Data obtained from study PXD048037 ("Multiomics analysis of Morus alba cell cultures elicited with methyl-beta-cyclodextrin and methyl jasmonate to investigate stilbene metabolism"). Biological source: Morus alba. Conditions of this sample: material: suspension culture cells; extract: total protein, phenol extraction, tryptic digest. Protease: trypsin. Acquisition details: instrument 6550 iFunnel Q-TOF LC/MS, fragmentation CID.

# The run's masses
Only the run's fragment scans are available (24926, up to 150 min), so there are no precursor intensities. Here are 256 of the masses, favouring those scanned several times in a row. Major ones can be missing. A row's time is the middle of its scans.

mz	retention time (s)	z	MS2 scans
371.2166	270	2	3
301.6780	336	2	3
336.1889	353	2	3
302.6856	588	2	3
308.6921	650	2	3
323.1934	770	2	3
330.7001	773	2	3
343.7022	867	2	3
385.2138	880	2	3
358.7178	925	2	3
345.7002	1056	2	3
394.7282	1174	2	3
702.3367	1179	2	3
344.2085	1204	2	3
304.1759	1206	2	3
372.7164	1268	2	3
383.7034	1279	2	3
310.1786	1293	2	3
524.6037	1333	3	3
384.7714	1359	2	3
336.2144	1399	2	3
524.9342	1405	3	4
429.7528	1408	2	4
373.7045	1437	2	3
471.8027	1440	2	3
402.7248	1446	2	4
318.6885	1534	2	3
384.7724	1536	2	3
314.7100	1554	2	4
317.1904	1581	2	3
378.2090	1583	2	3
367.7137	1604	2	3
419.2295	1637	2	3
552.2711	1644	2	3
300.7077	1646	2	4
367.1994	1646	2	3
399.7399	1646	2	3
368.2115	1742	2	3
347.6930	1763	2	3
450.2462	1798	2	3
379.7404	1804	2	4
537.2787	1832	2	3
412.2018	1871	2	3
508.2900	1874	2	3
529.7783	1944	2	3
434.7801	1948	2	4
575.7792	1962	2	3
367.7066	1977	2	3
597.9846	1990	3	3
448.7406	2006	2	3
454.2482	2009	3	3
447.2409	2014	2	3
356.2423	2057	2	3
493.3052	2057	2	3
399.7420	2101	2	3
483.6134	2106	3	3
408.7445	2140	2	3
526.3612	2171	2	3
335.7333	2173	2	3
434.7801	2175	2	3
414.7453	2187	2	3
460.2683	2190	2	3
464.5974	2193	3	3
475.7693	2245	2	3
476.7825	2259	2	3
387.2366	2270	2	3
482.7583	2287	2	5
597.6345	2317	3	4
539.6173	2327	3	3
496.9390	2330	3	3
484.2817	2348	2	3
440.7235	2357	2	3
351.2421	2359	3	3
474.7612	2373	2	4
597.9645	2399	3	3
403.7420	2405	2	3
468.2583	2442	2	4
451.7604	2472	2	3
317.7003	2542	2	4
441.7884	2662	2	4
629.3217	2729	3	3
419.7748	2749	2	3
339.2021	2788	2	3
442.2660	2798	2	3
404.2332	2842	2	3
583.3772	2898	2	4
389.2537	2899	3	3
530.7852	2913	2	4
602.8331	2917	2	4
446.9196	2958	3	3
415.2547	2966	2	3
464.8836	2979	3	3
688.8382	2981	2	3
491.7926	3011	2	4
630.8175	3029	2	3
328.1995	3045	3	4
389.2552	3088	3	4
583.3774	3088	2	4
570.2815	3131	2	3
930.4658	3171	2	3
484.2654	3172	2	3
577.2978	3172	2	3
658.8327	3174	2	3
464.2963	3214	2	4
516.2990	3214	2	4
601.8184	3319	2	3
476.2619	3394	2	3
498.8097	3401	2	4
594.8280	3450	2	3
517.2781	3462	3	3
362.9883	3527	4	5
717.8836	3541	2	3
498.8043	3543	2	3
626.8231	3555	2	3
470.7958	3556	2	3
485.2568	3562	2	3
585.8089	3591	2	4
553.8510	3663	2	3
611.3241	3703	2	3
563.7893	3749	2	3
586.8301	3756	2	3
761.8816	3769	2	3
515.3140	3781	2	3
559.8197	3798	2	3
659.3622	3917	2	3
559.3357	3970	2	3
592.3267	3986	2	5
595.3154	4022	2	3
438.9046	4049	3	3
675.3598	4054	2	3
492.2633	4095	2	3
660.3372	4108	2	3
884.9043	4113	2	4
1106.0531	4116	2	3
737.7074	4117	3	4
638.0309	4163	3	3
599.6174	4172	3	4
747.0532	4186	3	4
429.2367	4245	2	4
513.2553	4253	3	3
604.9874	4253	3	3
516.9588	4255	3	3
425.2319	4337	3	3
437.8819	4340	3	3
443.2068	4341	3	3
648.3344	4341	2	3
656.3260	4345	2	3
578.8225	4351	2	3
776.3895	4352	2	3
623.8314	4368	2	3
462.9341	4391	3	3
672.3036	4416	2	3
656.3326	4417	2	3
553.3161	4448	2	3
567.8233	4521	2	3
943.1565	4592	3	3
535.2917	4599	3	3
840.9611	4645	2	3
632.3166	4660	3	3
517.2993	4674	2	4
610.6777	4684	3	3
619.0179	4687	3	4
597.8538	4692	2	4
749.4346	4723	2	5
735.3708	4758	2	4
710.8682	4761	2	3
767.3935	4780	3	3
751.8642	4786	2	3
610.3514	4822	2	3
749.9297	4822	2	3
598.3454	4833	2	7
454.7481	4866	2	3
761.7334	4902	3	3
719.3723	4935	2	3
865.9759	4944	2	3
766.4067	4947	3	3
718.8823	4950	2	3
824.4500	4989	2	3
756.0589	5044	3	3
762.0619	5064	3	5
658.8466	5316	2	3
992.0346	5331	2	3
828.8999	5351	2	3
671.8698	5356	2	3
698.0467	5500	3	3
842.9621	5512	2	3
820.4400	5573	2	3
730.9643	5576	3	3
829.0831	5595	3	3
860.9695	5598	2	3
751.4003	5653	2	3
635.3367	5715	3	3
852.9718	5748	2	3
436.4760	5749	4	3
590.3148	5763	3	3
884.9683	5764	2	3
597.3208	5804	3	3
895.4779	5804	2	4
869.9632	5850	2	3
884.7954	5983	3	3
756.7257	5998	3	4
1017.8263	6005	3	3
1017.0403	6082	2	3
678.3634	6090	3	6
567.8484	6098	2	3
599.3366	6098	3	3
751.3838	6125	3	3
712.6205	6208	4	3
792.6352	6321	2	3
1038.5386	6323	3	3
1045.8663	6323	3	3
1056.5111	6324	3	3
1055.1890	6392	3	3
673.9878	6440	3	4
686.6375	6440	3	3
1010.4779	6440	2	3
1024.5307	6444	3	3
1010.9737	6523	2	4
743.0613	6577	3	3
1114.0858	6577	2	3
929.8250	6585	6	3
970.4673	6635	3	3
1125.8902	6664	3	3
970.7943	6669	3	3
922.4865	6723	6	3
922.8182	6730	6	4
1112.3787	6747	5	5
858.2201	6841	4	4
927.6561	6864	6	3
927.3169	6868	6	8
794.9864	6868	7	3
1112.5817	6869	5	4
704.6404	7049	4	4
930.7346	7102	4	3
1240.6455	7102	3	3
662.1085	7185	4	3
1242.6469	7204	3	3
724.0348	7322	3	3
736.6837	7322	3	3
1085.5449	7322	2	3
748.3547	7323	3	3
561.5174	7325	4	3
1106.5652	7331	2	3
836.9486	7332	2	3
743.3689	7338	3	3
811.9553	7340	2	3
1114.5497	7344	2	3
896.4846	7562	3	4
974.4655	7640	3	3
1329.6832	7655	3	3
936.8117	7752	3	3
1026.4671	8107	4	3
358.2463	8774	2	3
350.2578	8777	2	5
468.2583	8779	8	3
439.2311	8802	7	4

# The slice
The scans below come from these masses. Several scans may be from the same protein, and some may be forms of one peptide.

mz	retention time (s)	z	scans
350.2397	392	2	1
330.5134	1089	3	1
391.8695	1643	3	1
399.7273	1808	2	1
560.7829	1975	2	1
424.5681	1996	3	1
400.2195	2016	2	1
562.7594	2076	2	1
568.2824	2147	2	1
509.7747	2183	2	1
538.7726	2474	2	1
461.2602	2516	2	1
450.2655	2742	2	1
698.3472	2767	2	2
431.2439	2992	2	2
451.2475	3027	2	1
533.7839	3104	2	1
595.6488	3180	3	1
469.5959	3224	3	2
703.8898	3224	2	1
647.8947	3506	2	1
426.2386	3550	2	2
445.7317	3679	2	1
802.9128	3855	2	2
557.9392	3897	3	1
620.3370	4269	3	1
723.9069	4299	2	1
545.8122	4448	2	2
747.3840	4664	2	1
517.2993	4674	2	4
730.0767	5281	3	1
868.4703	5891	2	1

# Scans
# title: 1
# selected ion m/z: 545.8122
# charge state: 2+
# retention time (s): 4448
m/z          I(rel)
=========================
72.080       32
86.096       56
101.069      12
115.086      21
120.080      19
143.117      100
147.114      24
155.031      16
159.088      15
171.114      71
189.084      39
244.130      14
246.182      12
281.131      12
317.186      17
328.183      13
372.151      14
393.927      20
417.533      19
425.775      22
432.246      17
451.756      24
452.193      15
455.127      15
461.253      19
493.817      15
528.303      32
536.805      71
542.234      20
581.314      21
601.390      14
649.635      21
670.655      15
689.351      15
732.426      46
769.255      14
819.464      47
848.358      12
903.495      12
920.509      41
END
Fragment assignments:
y1 147.114
y2 246.182
y5 601.390
y6 732.426
y7 819.464
y8 920.509
b2 171.114
y8-NH3 903.495
y8-H2O^2 451.756
a2 143.117
parent-H2O^2 536.805
imm. V 72.080
imm. L/I 86.096
Likeliest peptide: GLTSMIEIVK
Estimated confidence: 0.99
Source protein: Cinnamyl alcohol dehydrogenase (CAD1, A0A679C7U4, Morus alba)

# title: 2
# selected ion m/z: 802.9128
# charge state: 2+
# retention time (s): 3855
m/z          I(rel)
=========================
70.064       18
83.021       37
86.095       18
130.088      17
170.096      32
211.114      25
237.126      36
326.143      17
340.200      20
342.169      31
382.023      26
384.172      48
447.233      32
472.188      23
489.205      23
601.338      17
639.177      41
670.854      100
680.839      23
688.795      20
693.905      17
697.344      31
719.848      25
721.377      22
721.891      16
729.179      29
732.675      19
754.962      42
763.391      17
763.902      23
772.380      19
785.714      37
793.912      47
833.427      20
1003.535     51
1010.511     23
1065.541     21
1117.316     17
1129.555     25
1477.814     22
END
Fragment assignments:
y7 833.427
y9 1003.535
y12^2 670.854
y13^2 721.377
b4 489.205
b10 1129.555
y1-NH3 130.088
b3-H2O 384.172
a2 237.126
parent-H2O^2 793.912
int. THS 326.143
imm. L/I 86.095
Likeliest peptide: YTHSLGLELDLSEK
Estimated confidence: 0.90
Source protein: Glutaredoxin-dependent peroxiredoxin (L484_001936, W9SEV0, Morus notabilis)

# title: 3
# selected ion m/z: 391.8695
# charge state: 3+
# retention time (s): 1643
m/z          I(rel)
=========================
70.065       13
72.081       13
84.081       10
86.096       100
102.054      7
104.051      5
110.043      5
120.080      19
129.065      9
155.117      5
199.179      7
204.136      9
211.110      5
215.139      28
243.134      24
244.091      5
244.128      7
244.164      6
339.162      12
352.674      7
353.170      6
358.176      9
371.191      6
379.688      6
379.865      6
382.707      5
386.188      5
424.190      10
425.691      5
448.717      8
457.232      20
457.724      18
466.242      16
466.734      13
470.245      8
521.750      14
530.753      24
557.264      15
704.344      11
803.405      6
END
Fragment assignments:
y2 204.136
y4 470.245
y5 557.264
y6 704.344
y6^2 352.674
y7 803.405
y8^2 466.242
y9^2 530.753
b2 243.134
b3 371.191
y8-H2O^2 457.232
y8-NH3^2 457.724
y9-H2O^2 521.750
a2 215.139
parent-NH3^3 386.188
imm. V 72.081
imm. K-NH3 84.081
imm. L/I 86.096
imm. E 102.054
imm. F 120.080
Likeliest peptide: LEQVFSEHGK
Estimated confidence: 0.99
Source protein: 31 kDa ribonucleoprotein (L484_018949, W9RV57, Morus notabilis)

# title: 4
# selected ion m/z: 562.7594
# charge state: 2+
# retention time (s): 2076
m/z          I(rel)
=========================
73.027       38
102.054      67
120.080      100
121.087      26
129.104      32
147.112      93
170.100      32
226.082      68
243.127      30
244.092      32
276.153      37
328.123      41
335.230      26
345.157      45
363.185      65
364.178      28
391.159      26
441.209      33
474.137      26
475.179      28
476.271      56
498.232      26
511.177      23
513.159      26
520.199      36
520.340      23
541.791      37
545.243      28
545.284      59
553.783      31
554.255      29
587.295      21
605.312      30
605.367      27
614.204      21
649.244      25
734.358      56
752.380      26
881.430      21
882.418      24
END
Fragment assignments:
y1 147.112
y2 276.153
y3 363.185
y4 476.271
y5 605.312
y6 734.358
y7 881.430
y7^2 441.209
y8^2 498.232
b2 244.092
b3 391.159
b4 520.199
b5 649.244
y5-H2O 587.295
b2-H2O 226.082
a1 102.054
imm. F 120.080
Likeliest peptide: ENFEELSEK
Estimated confidence: 0.99
Source protein: Quinone oxidoreductase-like protein (L484_020498, W9SPT9, Morus notabilis)

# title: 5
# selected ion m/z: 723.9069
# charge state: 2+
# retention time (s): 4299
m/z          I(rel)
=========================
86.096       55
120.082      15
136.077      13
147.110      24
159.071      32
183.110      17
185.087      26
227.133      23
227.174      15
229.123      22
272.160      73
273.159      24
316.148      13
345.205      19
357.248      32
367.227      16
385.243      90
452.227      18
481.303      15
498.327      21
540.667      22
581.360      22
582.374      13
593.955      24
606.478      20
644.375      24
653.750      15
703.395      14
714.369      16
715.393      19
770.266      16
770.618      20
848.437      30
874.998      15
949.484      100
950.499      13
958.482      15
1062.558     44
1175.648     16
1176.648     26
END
Fragment assignments:
y8 848.437
y9 949.484
y10 1062.558
y11 1175.648
b3 272.160
b4 385.243
b5 498.327
b6-H2O 581.360
a4 357.248
parent-NH3^2 715.393
int. LL 227.174
int. SLD 316.148
imm. L/I 86.096
Likeliest peptide: SALLLTGSLDETVK
Estimated confidence: 0.90
Source protein: WD repeat-containing protein 61 (L484_027335, W9QJV4, Morus notabilis)

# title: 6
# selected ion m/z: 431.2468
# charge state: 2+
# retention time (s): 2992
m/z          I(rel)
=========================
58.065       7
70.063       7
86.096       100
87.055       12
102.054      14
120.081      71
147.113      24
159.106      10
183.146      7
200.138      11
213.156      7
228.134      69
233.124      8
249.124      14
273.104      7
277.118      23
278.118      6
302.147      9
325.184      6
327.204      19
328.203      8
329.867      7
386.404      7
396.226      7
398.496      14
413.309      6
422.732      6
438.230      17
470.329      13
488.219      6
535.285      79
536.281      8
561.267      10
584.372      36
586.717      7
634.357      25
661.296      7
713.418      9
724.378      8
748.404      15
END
Fragment assignments:
y1 147.113
y4 438.230
y5 535.285
y6 634.357
y7 748.404
b2 228.134
b3 327.204
a2 200.138
parent-NH3^2 422.732
imm. P 70.063
imm. L/I 86.096
imm. N 87.055
imm. F 120.081
Likeliest peptide: INVPGFSK
Estimated confidence: 0.98
Source protein: SHSP domain-containing protein (L484_005024, W9RRW7, Morus notabilis)

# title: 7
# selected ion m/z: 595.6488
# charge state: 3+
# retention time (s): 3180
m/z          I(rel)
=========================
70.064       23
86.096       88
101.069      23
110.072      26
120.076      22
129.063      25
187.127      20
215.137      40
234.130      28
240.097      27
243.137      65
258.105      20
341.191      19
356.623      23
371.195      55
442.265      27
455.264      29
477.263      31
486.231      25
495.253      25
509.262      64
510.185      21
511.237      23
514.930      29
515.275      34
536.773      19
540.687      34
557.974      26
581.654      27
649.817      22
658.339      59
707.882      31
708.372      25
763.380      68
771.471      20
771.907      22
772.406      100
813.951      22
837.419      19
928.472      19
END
Fragment assignments: nothing assigned
Likeliest peptide: none found

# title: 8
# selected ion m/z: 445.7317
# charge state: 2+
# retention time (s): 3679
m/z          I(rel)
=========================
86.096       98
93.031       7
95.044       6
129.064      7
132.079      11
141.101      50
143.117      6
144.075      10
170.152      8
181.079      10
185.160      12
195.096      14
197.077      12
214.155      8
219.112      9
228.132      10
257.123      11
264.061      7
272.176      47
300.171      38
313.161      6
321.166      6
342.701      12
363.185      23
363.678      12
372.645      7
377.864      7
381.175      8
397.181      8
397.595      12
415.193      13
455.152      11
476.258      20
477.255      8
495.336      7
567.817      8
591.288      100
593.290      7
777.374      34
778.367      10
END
Fragment assignments:
y3 363.185
y4 476.258
y5 591.288
y6 777.374
b2 300.171
b3 415.193
b3-H2O 397.181
a2 272.176
imm. L/I 86.096
Likeliest peptide: LWDIGMR
Estimated confidence: 0.90
Source protein: WD repeat-containing protein 61 (L484_027335, W9QJV4, Morus notabilis)

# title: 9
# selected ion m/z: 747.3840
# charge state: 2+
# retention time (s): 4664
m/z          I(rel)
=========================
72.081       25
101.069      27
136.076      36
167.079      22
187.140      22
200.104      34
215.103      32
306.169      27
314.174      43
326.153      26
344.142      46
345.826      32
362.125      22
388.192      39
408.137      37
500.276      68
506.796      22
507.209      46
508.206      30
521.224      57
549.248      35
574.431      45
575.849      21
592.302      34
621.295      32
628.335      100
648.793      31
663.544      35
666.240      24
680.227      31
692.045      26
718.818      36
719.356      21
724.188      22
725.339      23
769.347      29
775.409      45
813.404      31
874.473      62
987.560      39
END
Fragment assignments:
y4 500.276
y5 628.335
y6 775.409
y7 874.473
y8 987.560
b2 215.103
b3 344.142
b4 507.209
b6 719.356
int. DEY 408.137
int. DEYI 521.224
imm. V 72.081
imm. Q 101.069
imm. Y 136.076
Likeliest peptide: VDEYIVFQPLDR
Estimated confidence: 0.99
Source protein: Chaperone protein (L484_020994, W9R4N2, Morus notabilis)

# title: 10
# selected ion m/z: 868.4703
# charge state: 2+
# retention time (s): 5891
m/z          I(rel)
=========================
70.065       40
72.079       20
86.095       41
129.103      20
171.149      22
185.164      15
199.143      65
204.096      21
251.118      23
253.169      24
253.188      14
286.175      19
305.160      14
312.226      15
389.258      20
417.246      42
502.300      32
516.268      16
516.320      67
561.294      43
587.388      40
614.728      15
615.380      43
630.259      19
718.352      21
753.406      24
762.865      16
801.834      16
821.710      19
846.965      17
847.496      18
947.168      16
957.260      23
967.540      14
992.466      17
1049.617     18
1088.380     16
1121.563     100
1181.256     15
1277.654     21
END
Fragment assignments:
y11 1121.563
y11^2 561.294
y13 1277.654
b2 199.143
b3 312.226
b5 516.320
b6 615.380
y1-H2O 129.103
a2 171.149
a6 587.388
int. VLFG 417.246
imm. P 70.065
imm. V 72.079
imm. L/I 86.095
Likeliest peptide: VVLFGVPGAFTPTCSLK
Estimated confidence: 0.60
Source protein: Glutaredoxin-dependent peroxiredoxin (L484_001936, W9SEV0, Morus notabilis), if the peptide is right

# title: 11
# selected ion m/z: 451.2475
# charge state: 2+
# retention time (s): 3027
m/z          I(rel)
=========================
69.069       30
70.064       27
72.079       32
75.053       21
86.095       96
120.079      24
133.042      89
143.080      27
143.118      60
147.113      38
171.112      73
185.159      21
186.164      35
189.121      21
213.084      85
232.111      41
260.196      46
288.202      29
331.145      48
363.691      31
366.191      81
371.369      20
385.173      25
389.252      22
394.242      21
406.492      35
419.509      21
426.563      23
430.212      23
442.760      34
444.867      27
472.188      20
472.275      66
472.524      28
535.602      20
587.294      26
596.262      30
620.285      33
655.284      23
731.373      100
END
Fragment assignments:
y1 147.113
y2 260.196
y4 472.275
y6 731.373
y6^2 366.191
b2 171.112
b3 331.145
b4 430.212
a2 143.118
int. C(+57.02)VPD 472.188
imm. P 70.064
imm. V 72.079
imm. L/I 86.095
imm. C(cam) 133.042
Likeliest peptide: IGC(+57.02)VPDLK
Estimated confidence: 0.95
Source protein: Pentacotripeptide-repeat region of PRORP domain-containing protein (L484_012982, W9SJT5, Morus notabilis)

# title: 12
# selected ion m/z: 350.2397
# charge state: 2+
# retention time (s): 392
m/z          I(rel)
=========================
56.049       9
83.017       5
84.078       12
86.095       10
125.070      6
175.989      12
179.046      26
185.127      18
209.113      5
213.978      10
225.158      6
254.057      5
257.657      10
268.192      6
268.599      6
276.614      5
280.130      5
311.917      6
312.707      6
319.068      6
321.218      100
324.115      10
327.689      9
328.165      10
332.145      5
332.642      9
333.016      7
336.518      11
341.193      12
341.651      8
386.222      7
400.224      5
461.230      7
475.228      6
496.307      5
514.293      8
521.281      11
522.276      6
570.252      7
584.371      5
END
Fragment assignments: nothing assigned
Likeliest peptide: none found

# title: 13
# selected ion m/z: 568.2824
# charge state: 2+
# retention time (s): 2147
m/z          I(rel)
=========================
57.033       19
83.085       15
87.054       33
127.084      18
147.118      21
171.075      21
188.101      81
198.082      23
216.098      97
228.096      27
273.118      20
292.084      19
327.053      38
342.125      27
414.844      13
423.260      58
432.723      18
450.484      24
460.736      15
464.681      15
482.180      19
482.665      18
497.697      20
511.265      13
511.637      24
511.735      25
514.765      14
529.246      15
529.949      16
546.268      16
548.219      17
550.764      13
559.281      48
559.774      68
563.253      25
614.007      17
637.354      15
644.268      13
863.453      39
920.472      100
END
Fragment assignments:
y3 423.260
y5 637.354
y7 863.453
y8 920.472
y8^2 460.736
y9^2 511.265
b2 216.098
b3 273.118
b5-NH3 482.180
a1 87.054
a2 188.101
parent-H2O^2 559.281
parent-NH3^2 559.774
Likeliest peptide: NTGPEDVYIK
Estimated confidence: 0.95
Source protein: Cinnamyl alcohol dehydrogenase (CAD1, A0A679C7U4, Morus alba)

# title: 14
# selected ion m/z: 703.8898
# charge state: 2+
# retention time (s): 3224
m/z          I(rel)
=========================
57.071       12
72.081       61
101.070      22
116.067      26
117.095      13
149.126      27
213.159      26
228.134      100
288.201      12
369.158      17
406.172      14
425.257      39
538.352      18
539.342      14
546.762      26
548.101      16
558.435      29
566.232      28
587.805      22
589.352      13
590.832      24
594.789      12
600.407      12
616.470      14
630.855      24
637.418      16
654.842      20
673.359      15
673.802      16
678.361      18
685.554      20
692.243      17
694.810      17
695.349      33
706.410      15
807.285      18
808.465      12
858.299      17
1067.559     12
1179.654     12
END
Fragment assignments:
y2 288.201
y3 425.257
y4 538.352
y5 637.418
y7 808.465
y10 1179.654
b2 228.134
imm. V 72.081
imm. Q 101.070
Likeliest peptide: VQIEEGNVLHIR
Estimated confidence: 0.99
Source protein: SHSP domain-containing protein (L484_005024, W9RRW7, Morus notabilis)

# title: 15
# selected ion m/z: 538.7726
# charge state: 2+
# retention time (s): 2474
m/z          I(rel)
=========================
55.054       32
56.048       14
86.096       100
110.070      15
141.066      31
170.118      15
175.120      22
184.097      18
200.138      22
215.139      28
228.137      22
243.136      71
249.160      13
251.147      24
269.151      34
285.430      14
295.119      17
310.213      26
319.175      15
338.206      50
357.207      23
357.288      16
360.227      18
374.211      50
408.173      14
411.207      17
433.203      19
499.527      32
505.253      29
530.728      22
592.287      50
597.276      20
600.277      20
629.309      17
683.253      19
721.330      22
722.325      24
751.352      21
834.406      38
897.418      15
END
Fragment assignments:
y1 175.120
y3 374.211
y4 505.253
y5 592.287
y6 721.330
y7 834.406
b2 243.136
b3-H2O 338.206
a2 215.139
imm. L/I 86.096
Likeliest peptide: ELLESMQAR
Estimated confidence: 0.99
Source protein: TP53RK-binding protein (L484_027533, W9SMK9, Morus notabilis)

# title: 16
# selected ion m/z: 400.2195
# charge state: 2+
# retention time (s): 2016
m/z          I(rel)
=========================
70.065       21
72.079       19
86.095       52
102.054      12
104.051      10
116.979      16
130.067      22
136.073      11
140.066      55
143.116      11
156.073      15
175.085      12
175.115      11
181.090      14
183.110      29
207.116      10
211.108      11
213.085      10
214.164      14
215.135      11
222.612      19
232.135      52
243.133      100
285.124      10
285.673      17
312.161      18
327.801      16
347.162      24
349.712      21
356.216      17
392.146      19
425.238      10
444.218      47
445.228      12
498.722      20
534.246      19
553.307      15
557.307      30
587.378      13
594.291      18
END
Fragment assignments:
y3 347.162
y4 444.218
y4^2 222.612
y5 557.307
b2 243.133
b3 356.216
a2 215.135
imm. P 70.065
imm. L/I 86.095
imm. E 102.054
Likeliest peptide: IEIPN(+0.98)GR
Estimated confidence: 0.85
Source protein: Far upstream element-binding protein 2 (L484_019523, W9R3G4, Morus notabilis)

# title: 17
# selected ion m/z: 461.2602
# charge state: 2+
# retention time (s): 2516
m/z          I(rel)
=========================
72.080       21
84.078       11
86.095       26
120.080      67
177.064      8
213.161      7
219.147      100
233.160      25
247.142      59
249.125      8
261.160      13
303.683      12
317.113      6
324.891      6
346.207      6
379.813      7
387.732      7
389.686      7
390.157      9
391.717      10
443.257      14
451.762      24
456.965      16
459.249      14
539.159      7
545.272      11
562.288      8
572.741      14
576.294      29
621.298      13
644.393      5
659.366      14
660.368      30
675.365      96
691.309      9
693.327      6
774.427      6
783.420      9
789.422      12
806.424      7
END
Fragment assignments:
y6 576.294
y7 675.365
y8 774.427
b2 247.142
b3 346.207
y5-H2O 443.257
a2 219.147
imm. V 72.080
imm. F 120.080
Likeliest peptide: FVVDVAGSK
Estimated confidence: 0.85
Source protein: Cinnamyl alcohol dehydrogenase (CAD1, A0A679C7U4, Morus alba)

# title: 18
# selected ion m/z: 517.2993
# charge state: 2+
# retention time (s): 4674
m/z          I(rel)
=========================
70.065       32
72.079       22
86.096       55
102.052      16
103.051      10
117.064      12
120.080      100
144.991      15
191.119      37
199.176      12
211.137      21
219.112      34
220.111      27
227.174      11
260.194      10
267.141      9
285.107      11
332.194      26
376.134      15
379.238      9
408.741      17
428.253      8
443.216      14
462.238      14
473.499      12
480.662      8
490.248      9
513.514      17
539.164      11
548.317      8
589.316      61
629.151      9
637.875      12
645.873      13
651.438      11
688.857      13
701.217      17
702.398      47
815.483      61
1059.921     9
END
Fragment assignments:
y2 260.194
y4 490.248
y5 589.316
y6 702.398
y7 815.483
b2 219.112
b3 332.194
a2 191.119
int. LL 227.174
imm. V 72.079
imm. L/I 86.096
imm. F 120.080
Likeliest peptide: FALLVDDLK
Estimated confidence: 0.99
Source protein: Glutaredoxin-dependent peroxiredoxin (L484_001936, W9SEV0, Morus notabilis)

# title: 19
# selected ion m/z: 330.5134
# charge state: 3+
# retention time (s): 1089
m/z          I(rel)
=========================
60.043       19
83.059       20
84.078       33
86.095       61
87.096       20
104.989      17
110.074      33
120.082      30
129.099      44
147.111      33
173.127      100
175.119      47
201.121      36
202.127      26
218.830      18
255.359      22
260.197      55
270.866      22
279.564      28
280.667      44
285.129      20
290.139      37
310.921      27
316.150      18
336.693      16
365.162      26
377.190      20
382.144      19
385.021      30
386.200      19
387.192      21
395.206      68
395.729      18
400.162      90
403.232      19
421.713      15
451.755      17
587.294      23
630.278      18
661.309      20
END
Fragment assignments:
y1 175.119
y2 290.139
y3 403.232
y5 661.309
y6^2 395.206
y7^2 451.755
b2 201.121
b5 587.294
y3-NH3 386.200
a1 60.043
a2 173.127
imm. L/I 86.095
Likeliest peptide: SIKEEIDR
Estimated confidence: 0.98
Source protein: Chaperone protein (L484_020994, W9R4N2, Morus notabilis)

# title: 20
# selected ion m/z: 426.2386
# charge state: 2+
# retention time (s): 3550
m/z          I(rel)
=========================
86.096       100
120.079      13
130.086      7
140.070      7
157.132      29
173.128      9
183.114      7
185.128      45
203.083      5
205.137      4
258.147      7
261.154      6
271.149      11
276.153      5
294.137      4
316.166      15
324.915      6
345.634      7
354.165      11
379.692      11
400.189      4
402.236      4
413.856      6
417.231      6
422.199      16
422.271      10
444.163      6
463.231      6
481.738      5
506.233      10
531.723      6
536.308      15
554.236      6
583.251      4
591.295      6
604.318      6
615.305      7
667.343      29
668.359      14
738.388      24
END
Fragment assignments:
y2 276.153
y4 536.308
y5 667.343
y6 738.388
b2 185.128
b3 316.166
y1-NH3 130.086
y2-H2O 258.147
a2 157.132
parent-H2O^2 417.231
int. AM 203.083
imm. L/I 86.096
imm. F 120.079
Likeliest peptide: LAMLFEK
Estimated confidence: 0.90
Source protein: 31 kDa ribonucleoprotein (L484_018949, W9RV57, Morus notabilis)

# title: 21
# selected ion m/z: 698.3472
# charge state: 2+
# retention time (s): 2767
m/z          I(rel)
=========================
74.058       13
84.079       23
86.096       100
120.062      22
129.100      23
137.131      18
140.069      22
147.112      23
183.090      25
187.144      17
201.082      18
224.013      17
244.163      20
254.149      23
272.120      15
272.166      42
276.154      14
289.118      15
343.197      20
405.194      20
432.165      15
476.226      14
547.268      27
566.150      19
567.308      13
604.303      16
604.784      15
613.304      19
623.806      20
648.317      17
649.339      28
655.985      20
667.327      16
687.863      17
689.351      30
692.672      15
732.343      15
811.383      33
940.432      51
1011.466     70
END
Fragment assignments:
y1 147.112
y2 276.154
y3 405.194
y5 547.268
y6 648.317
y7 811.383
y8 940.432
y9 1011.466
y11^2 613.304
y1-H2O 129.100
y11-H2O^2 604.303
y11-NH3^2 604.784
b3-H2O 254.149
b6-H2O 567.308
a3 244.163
parent-H2O^2 689.351
int. GTLA 343.197
imm. L/I 86.096
Likeliest peptide: IGTLAEYTAAEEK
Estimated confidence: 0.90
Source protein: Quinone oxidoreductase-like protein (L484_020498, W9SPT9, Morus notabilis)

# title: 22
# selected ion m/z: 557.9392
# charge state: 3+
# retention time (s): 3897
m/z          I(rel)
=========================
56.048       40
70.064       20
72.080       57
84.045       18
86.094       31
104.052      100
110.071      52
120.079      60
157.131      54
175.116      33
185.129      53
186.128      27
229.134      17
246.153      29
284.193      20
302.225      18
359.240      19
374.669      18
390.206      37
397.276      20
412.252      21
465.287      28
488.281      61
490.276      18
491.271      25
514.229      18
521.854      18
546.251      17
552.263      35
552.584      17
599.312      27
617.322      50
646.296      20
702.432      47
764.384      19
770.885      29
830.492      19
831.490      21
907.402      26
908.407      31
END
Fragment assignments:
y1 175.116
y2 246.153
y3 359.240
y4 488.281
y5 617.322
y6 764.384
b8 907.402
y5-H2O 599.312
int. LA-CO 157.131
int. LA 185.129
imm. P 70.064
imm. V 72.080
imm. E-H2O 84.045
imm. L/I 86.094
imm. M 104.052
imm. H 110.071
imm. F 120.079
b8 M+1 908.407
Likeliest peptide: MNVHPDVNFEELAR as its M+1 isotope
Estimated confidence: 0.90
Source protein: 26S protease regulatory subunit 6A-A-like protein (L484_000857, W9RKL9, Morus notabilis)

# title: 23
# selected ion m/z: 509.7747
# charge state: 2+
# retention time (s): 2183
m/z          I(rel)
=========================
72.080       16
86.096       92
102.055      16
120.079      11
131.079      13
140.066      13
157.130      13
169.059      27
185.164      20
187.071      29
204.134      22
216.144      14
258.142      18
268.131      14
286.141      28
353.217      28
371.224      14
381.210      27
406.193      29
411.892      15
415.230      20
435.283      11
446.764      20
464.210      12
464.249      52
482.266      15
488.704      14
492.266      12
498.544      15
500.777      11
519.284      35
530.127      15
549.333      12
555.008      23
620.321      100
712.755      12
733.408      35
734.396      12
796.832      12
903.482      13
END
Fragment assignments:
y2 204.134
y4 406.193
y6 620.321
y7 733.408
b2 187.071
b3 286.141
b2-H2O 169.059
b3-H2O 268.131
b4-H2O 381.210
b5-H2O 482.266
a1 102.055
a3 258.142
imm. V 72.080
imm. L/I 86.096
Likeliest peptide: EGVITISDGK
Estimated confidence: 0.99
Source protein: Chaperonin CPN60-2 (L484_026878, W9RE69, Morus notabilis)

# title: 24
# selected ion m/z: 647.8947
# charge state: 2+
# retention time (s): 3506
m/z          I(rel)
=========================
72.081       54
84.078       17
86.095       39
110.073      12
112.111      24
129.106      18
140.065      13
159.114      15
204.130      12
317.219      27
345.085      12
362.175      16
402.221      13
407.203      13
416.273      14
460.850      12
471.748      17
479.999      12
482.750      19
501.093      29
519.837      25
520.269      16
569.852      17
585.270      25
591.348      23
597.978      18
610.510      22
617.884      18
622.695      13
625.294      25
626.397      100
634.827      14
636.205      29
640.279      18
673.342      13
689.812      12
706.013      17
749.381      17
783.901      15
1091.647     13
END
Fragment assignments: nothing assigned
Likeliest peptide: no peptide assigned

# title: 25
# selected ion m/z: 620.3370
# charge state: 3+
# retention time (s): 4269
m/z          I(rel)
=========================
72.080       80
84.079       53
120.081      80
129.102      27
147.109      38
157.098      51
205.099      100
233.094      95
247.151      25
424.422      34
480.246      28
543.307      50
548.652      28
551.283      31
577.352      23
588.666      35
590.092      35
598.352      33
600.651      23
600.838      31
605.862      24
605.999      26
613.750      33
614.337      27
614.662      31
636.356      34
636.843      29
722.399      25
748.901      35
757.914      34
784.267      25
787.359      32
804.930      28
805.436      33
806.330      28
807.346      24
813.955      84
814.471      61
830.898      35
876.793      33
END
Fragment assignments: nothing assigned
Likeliest peptide: unidentified

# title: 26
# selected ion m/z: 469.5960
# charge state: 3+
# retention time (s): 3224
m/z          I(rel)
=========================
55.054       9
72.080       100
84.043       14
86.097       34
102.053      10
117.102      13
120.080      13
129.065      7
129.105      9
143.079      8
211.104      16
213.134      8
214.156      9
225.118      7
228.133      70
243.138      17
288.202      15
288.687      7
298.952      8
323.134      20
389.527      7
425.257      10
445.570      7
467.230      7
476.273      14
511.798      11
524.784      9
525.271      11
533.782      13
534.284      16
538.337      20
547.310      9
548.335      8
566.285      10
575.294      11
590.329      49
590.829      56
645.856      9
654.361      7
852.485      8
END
Same neutral mass as scan 14, in a different charge state and at about the same time. Recurring here: scan 14's b2, y2 and y3.
Fragment assignments:
y2 288.202
y3 425.257
y3^2 213.134
y4 538.337
y9^2 533.782
y10^2 590.329
y11^2 654.361
b2 228.133
y9-H2O^2 524.784
y9-NH3^2 525.271
y11-NH3^2 645.856
b2-NH3 211.104
imm. V 72.080
imm. E-H2O 84.043
imm. L/I 86.097
imm. E 102.053
y9^2 M+1 534.284
y10^2 M+1 590.829
Likeliest peptide: VQIEEGNVLHIR
Estimated confidence: 0.99
Source protein: SHSP domain-containing protein (L484_005024, W9RRW7, Morus notabilis)

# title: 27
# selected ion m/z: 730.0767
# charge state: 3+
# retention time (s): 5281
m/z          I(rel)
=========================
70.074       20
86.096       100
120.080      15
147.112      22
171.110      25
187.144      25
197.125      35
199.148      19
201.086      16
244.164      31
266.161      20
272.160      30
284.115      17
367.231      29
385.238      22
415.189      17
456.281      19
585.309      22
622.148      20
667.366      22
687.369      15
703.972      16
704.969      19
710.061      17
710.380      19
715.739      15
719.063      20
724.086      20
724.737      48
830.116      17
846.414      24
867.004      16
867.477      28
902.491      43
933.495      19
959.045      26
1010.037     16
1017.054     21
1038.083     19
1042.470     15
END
Fragment assignments:
y1 147.112
y2 244.164
y16^2 902.491
y17^2 959.045
y19^2 1038.083
b2 171.110
b3 272.160
b4 385.238
b5 456.281
b4-H2O 367.231
parent-H2O^3 724.086
int. AE 201.086
imm. L/I 86.096
Likeliest peptide: IGTLAEYTAAEEKVLALK(+43.01)PK
Estimated confidence: 0.20
Also possible: IGTLAEYTAAEEK(+43.01)VLALKPK (0.05)
Localization is not certain.
Source protein: a variant or close relative of Quinone oxidoreductase-like protein (L484_020498, W9SPT9, Morus notabilis), if the peptide is right

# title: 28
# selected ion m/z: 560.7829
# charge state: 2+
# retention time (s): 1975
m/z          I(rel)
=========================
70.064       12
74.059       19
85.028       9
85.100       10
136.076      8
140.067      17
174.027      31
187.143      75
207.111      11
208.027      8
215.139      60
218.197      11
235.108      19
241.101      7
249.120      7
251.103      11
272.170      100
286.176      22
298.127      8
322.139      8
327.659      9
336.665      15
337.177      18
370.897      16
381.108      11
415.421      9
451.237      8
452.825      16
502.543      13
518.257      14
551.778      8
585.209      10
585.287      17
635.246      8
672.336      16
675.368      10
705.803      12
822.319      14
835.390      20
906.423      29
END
Fragment assignments:
y2 272.170
y5 585.287
y6 672.336
y6^2 336.665
y7 835.390
y8 906.423
b2 215.139
b3 286.176
y6-H2O^2 327.659
b5-H2O 518.257
a1 74.059
a2 187.143
parent-H2O^2 551.778
int. AY-CO 207.111
int. AY 235.108
int. YS 251.103
int. AYS 322.139
imm. P 70.064
imm. Y 136.076
Likeliest peptide: TLAYSPTDPR
Estimated confidence: 0.99
Source protein: WD repeat-containing protein 61 (L484_027335, W9QJV4, Morus notabilis)

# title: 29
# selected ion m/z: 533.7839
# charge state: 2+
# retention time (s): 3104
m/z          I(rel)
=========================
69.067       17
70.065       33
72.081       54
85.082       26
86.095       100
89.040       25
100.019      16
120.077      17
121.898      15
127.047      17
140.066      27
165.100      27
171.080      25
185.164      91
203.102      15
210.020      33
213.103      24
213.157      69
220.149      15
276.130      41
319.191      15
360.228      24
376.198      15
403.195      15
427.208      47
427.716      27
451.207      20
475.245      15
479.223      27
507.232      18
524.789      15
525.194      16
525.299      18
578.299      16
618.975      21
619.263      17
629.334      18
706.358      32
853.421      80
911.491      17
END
Fragment assignments:
y4 479.223
y5 578.299
y6 706.358
y7 853.421
y7^2 427.208
b2 213.157
b3 360.228
a2 185.164
imm. V 72.081
imm. L/I 86.095
Likeliest peptide: LVFQVC(+57.02)TAK as its M+1 isotope
Estimated confidence: 0.90
Source protein: 26S protease regulatory subunit 6B-like protein (L484_018812, W9R6T4, Morus notabilis)

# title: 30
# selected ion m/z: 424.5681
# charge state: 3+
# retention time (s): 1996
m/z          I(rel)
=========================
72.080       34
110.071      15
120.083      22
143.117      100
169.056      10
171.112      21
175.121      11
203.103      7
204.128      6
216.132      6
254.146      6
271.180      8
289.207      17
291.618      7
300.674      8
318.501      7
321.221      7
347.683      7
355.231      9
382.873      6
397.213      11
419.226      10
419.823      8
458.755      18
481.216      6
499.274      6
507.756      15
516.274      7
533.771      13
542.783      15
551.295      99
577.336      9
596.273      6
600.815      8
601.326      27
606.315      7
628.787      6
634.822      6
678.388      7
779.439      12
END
Fragment assignments:
y1 175.121
y5 577.336
y6 678.388
y7 779.439
y8^2 458.755
y10^2 551.295
b2 171.112
y2-NH3 271.180
y10-NH3^2 542.783
a2 143.117
int. TT 203.103
imm. V 72.080
imm. H 110.071
imm. F 120.083
Likeliest peptide: AVANHTTAAFIR
Estimated confidence: 0.99
Source protein: 26S protease regulatory subunit 6B-like protein (L484_018812, W9R6T4, Morus notabilis)

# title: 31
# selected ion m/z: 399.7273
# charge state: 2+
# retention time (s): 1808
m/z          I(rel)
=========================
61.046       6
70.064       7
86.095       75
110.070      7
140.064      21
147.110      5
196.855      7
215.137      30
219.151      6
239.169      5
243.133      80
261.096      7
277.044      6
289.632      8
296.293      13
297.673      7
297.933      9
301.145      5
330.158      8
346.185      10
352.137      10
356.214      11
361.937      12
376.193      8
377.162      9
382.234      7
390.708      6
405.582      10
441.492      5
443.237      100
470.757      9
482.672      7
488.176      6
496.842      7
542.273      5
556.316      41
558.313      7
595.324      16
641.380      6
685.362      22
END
Relative to scan 16, the neutral mass is about 0.98 Da lighter. Shared peaks include that scan's b2 and b3. Shifted by that mass: scan 16's y3 to 346.185, y4 to 443.237, y5 to 556.316.
Fragment assignments:
y3 346.185
y4 443.237
y5 556.316
y6 685.362
b2 243.133
b3 356.214
a2 215.137
imm. P 70.064
imm. L/I 86.095
Likeliest peptide: IEIPNGR
Estimated confidence: 0.85
Source protein: Far upstream element-binding protein 2 (L484_019523, W9R3G4, Morus notabilis)

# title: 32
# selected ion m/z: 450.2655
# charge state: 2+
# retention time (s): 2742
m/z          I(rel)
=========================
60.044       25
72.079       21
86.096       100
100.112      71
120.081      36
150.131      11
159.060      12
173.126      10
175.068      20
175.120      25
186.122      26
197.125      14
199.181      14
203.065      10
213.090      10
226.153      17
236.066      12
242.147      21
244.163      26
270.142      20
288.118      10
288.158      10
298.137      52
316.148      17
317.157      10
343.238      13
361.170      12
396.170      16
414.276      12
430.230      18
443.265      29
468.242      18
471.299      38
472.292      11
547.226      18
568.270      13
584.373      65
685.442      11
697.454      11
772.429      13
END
Fragment assignments:
y2 244.163
y3 343.238
y4 414.276
y5 471.299
y6 584.373
y7 697.454
b2 203.065
b3 316.148
y2-H2O 226.153
b3-H2O 298.137
b5-H2O 468.242
a2 175.068
a3 288.158
int. VP 197.125
int. IGA 242.147
imm. S 60.044
imm. V 72.079
imm. L/I 86.096
Likeliest peptide: DSIIGAVPK
Estimated confidence: 0.99
Source protein: Thioredoxin M4 (L484_002920, W9QYV9, Morus notabilis)

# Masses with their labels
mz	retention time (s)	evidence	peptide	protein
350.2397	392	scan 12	not assigned	-
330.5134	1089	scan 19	SIKEEIDR	Chaperone protein (W9R4N2)
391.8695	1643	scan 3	LEQVFSEHGK	31 kDa ribonucleoprotein (W9RV57)
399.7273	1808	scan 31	IEIPNGR	Far upstream element-binding protein 2 (W9R3G4)
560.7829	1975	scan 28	TLAYSPTDPR	WD repeat-containing protein 61 (W9QJV4)
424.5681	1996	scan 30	AVANHTTAAFIR	26S protease regulatory subunit 6B-like protein (W9R6T4)
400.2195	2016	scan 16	IEIPN(+0.98)GR	Far upstream element-binding protein 2 (W9R3G4)
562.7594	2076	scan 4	ENFEELSEK	Quinone oxidoreductase-like protein (W9SPT9)
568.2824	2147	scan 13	NTGPEDVYIK	CAD1
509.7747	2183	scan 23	EGVITISDGK	Chaperonin CPN60-2 (W9RE69)
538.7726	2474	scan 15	ELLESMQAR	TP53RK-binding protein (W9SMK9)
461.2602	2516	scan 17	FVVDVAGSK	CAD1
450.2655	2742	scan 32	DSIIGAVPK	Thioredoxin M4 (W9QYV9)
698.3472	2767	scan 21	IGTLAEYTAAEEK	Quinone oxidoreductase-like protein (W9SPT9)
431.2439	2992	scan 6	INVPGFSK	SHSP domain-containing protein (W9RRW7)
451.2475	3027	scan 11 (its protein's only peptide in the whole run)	IGC(+57.02)VPDLK	Pentacotripeptide-repeat region of PRORP domain-containing protein (W9SJT5) (rests on one peptide)
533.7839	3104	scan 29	LVFQVC(+57.02)TAK as its M+1 isotope	26S protease regulatory subunit 6B-like protein (W9R6T4)
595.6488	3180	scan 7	not assigned	-
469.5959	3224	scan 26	VQIEEGNVLHIR	SHSP domain-containing protein (W9RRW7)
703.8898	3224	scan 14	VQIEEGNVLHIR	SHSP domain-containing protein (W9RRW7)
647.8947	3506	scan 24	not assigned	-
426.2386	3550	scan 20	LAMLFEK	31 kDa ribonucleoprotein (W9RV57)
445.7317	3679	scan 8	LWDIGMR	WD repeat-containing protein 61 (W9QJV4)
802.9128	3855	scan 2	YTHSLGLELDLSEK	Glutaredoxin-dependent peroxiredoxin (W9SEV0)
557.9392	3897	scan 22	MNVHPDVNFEELAR as its M+1 isotope	26S protease regulatory subunit 6A-A-like protein (W9RKL9)
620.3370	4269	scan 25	not assigned	-
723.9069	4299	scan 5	SALLLTGSLDETVK	WD repeat-containing protein 61 (W9QJV4)
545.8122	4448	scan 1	GLTSMIEIVK	CAD1
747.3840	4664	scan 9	VDEYIVFQPLDR	Chaperone protein (W9R4N2)
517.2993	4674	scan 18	FALLVDDLK	Glutaredoxin-dependent peroxiredoxin (W9SEV0)
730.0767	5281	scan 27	IGTLAEYTAAEEKVLALK(+43.01)PK (only a guess)	a variant or close relative of Quinone oxidoreductase-like protein (W9SPT9), if the peptide is right
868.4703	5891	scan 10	VVLFGVPGAFTPTCSLK (uncertain)	Glutaredoxin-dependent peroxiredoxin (W9SEV0), if the peptide is right

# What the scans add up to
- Scans 1, 13 and 17: 3 peptides of Cinnamyl alcohol dehydrogenase (CAD1, A0A679C7U4, Morus alba). These scans cover residues 31-40, 317-326 and 346-354 of its 357 residues.
- Scans 2 and 18: 2 peptides of Glutaredoxin-dependent peroxiredoxin (L484_001936, W9SEV0, Morus notabilis). These scans cover residues 108-121 and 130-138 of its 162 residues. Scan 10 may belong here too.
- Scans 3 and 20: 2 peptides of 31 kDa ribonucleoprotein (L484_018949, W9RV57, Morus notabilis). These scans cover residues 157-163 and 251-260 of its 319 residues.
- Scans 4 and 21: 2 peptides of Quinone oxidoreductase-like protein (L484_020498, W9SPT9, Morus notabilis). These scans cover residues 109-121 and 212-220 of its 318 residues. Scan 27 may belong here too.
- Scans 5, 8 and 28: 3 peptides of WD repeat-containing protein 61 (L484_027335, W9QJV4, Morus notabilis). These scans cover residues 30-43, 205-214 and 269-275 of its 317 residues.
- Scans 6, 14 and 26: 2 peptides of SHSP domain-containing protein (L484_005024, W9RRW7, Morus notabilis). These scans cover residues 43-50 and 55-66 of its 141 residues.
- Scans 9 and 19: 2 peptides of Chaperone protein (L484_020994, W9R4N2, Morus notabilis). These scans cover residues 557-564 and 829-840 of its 959 residues.
- Scans 29 and 30: 2 peptides of 26S protease regulatory subunit 6B-like protein (L484_018812, W9R6T4, Morus notabilis). These scans cover residues 220-231 and 345-353 of its 397 residues.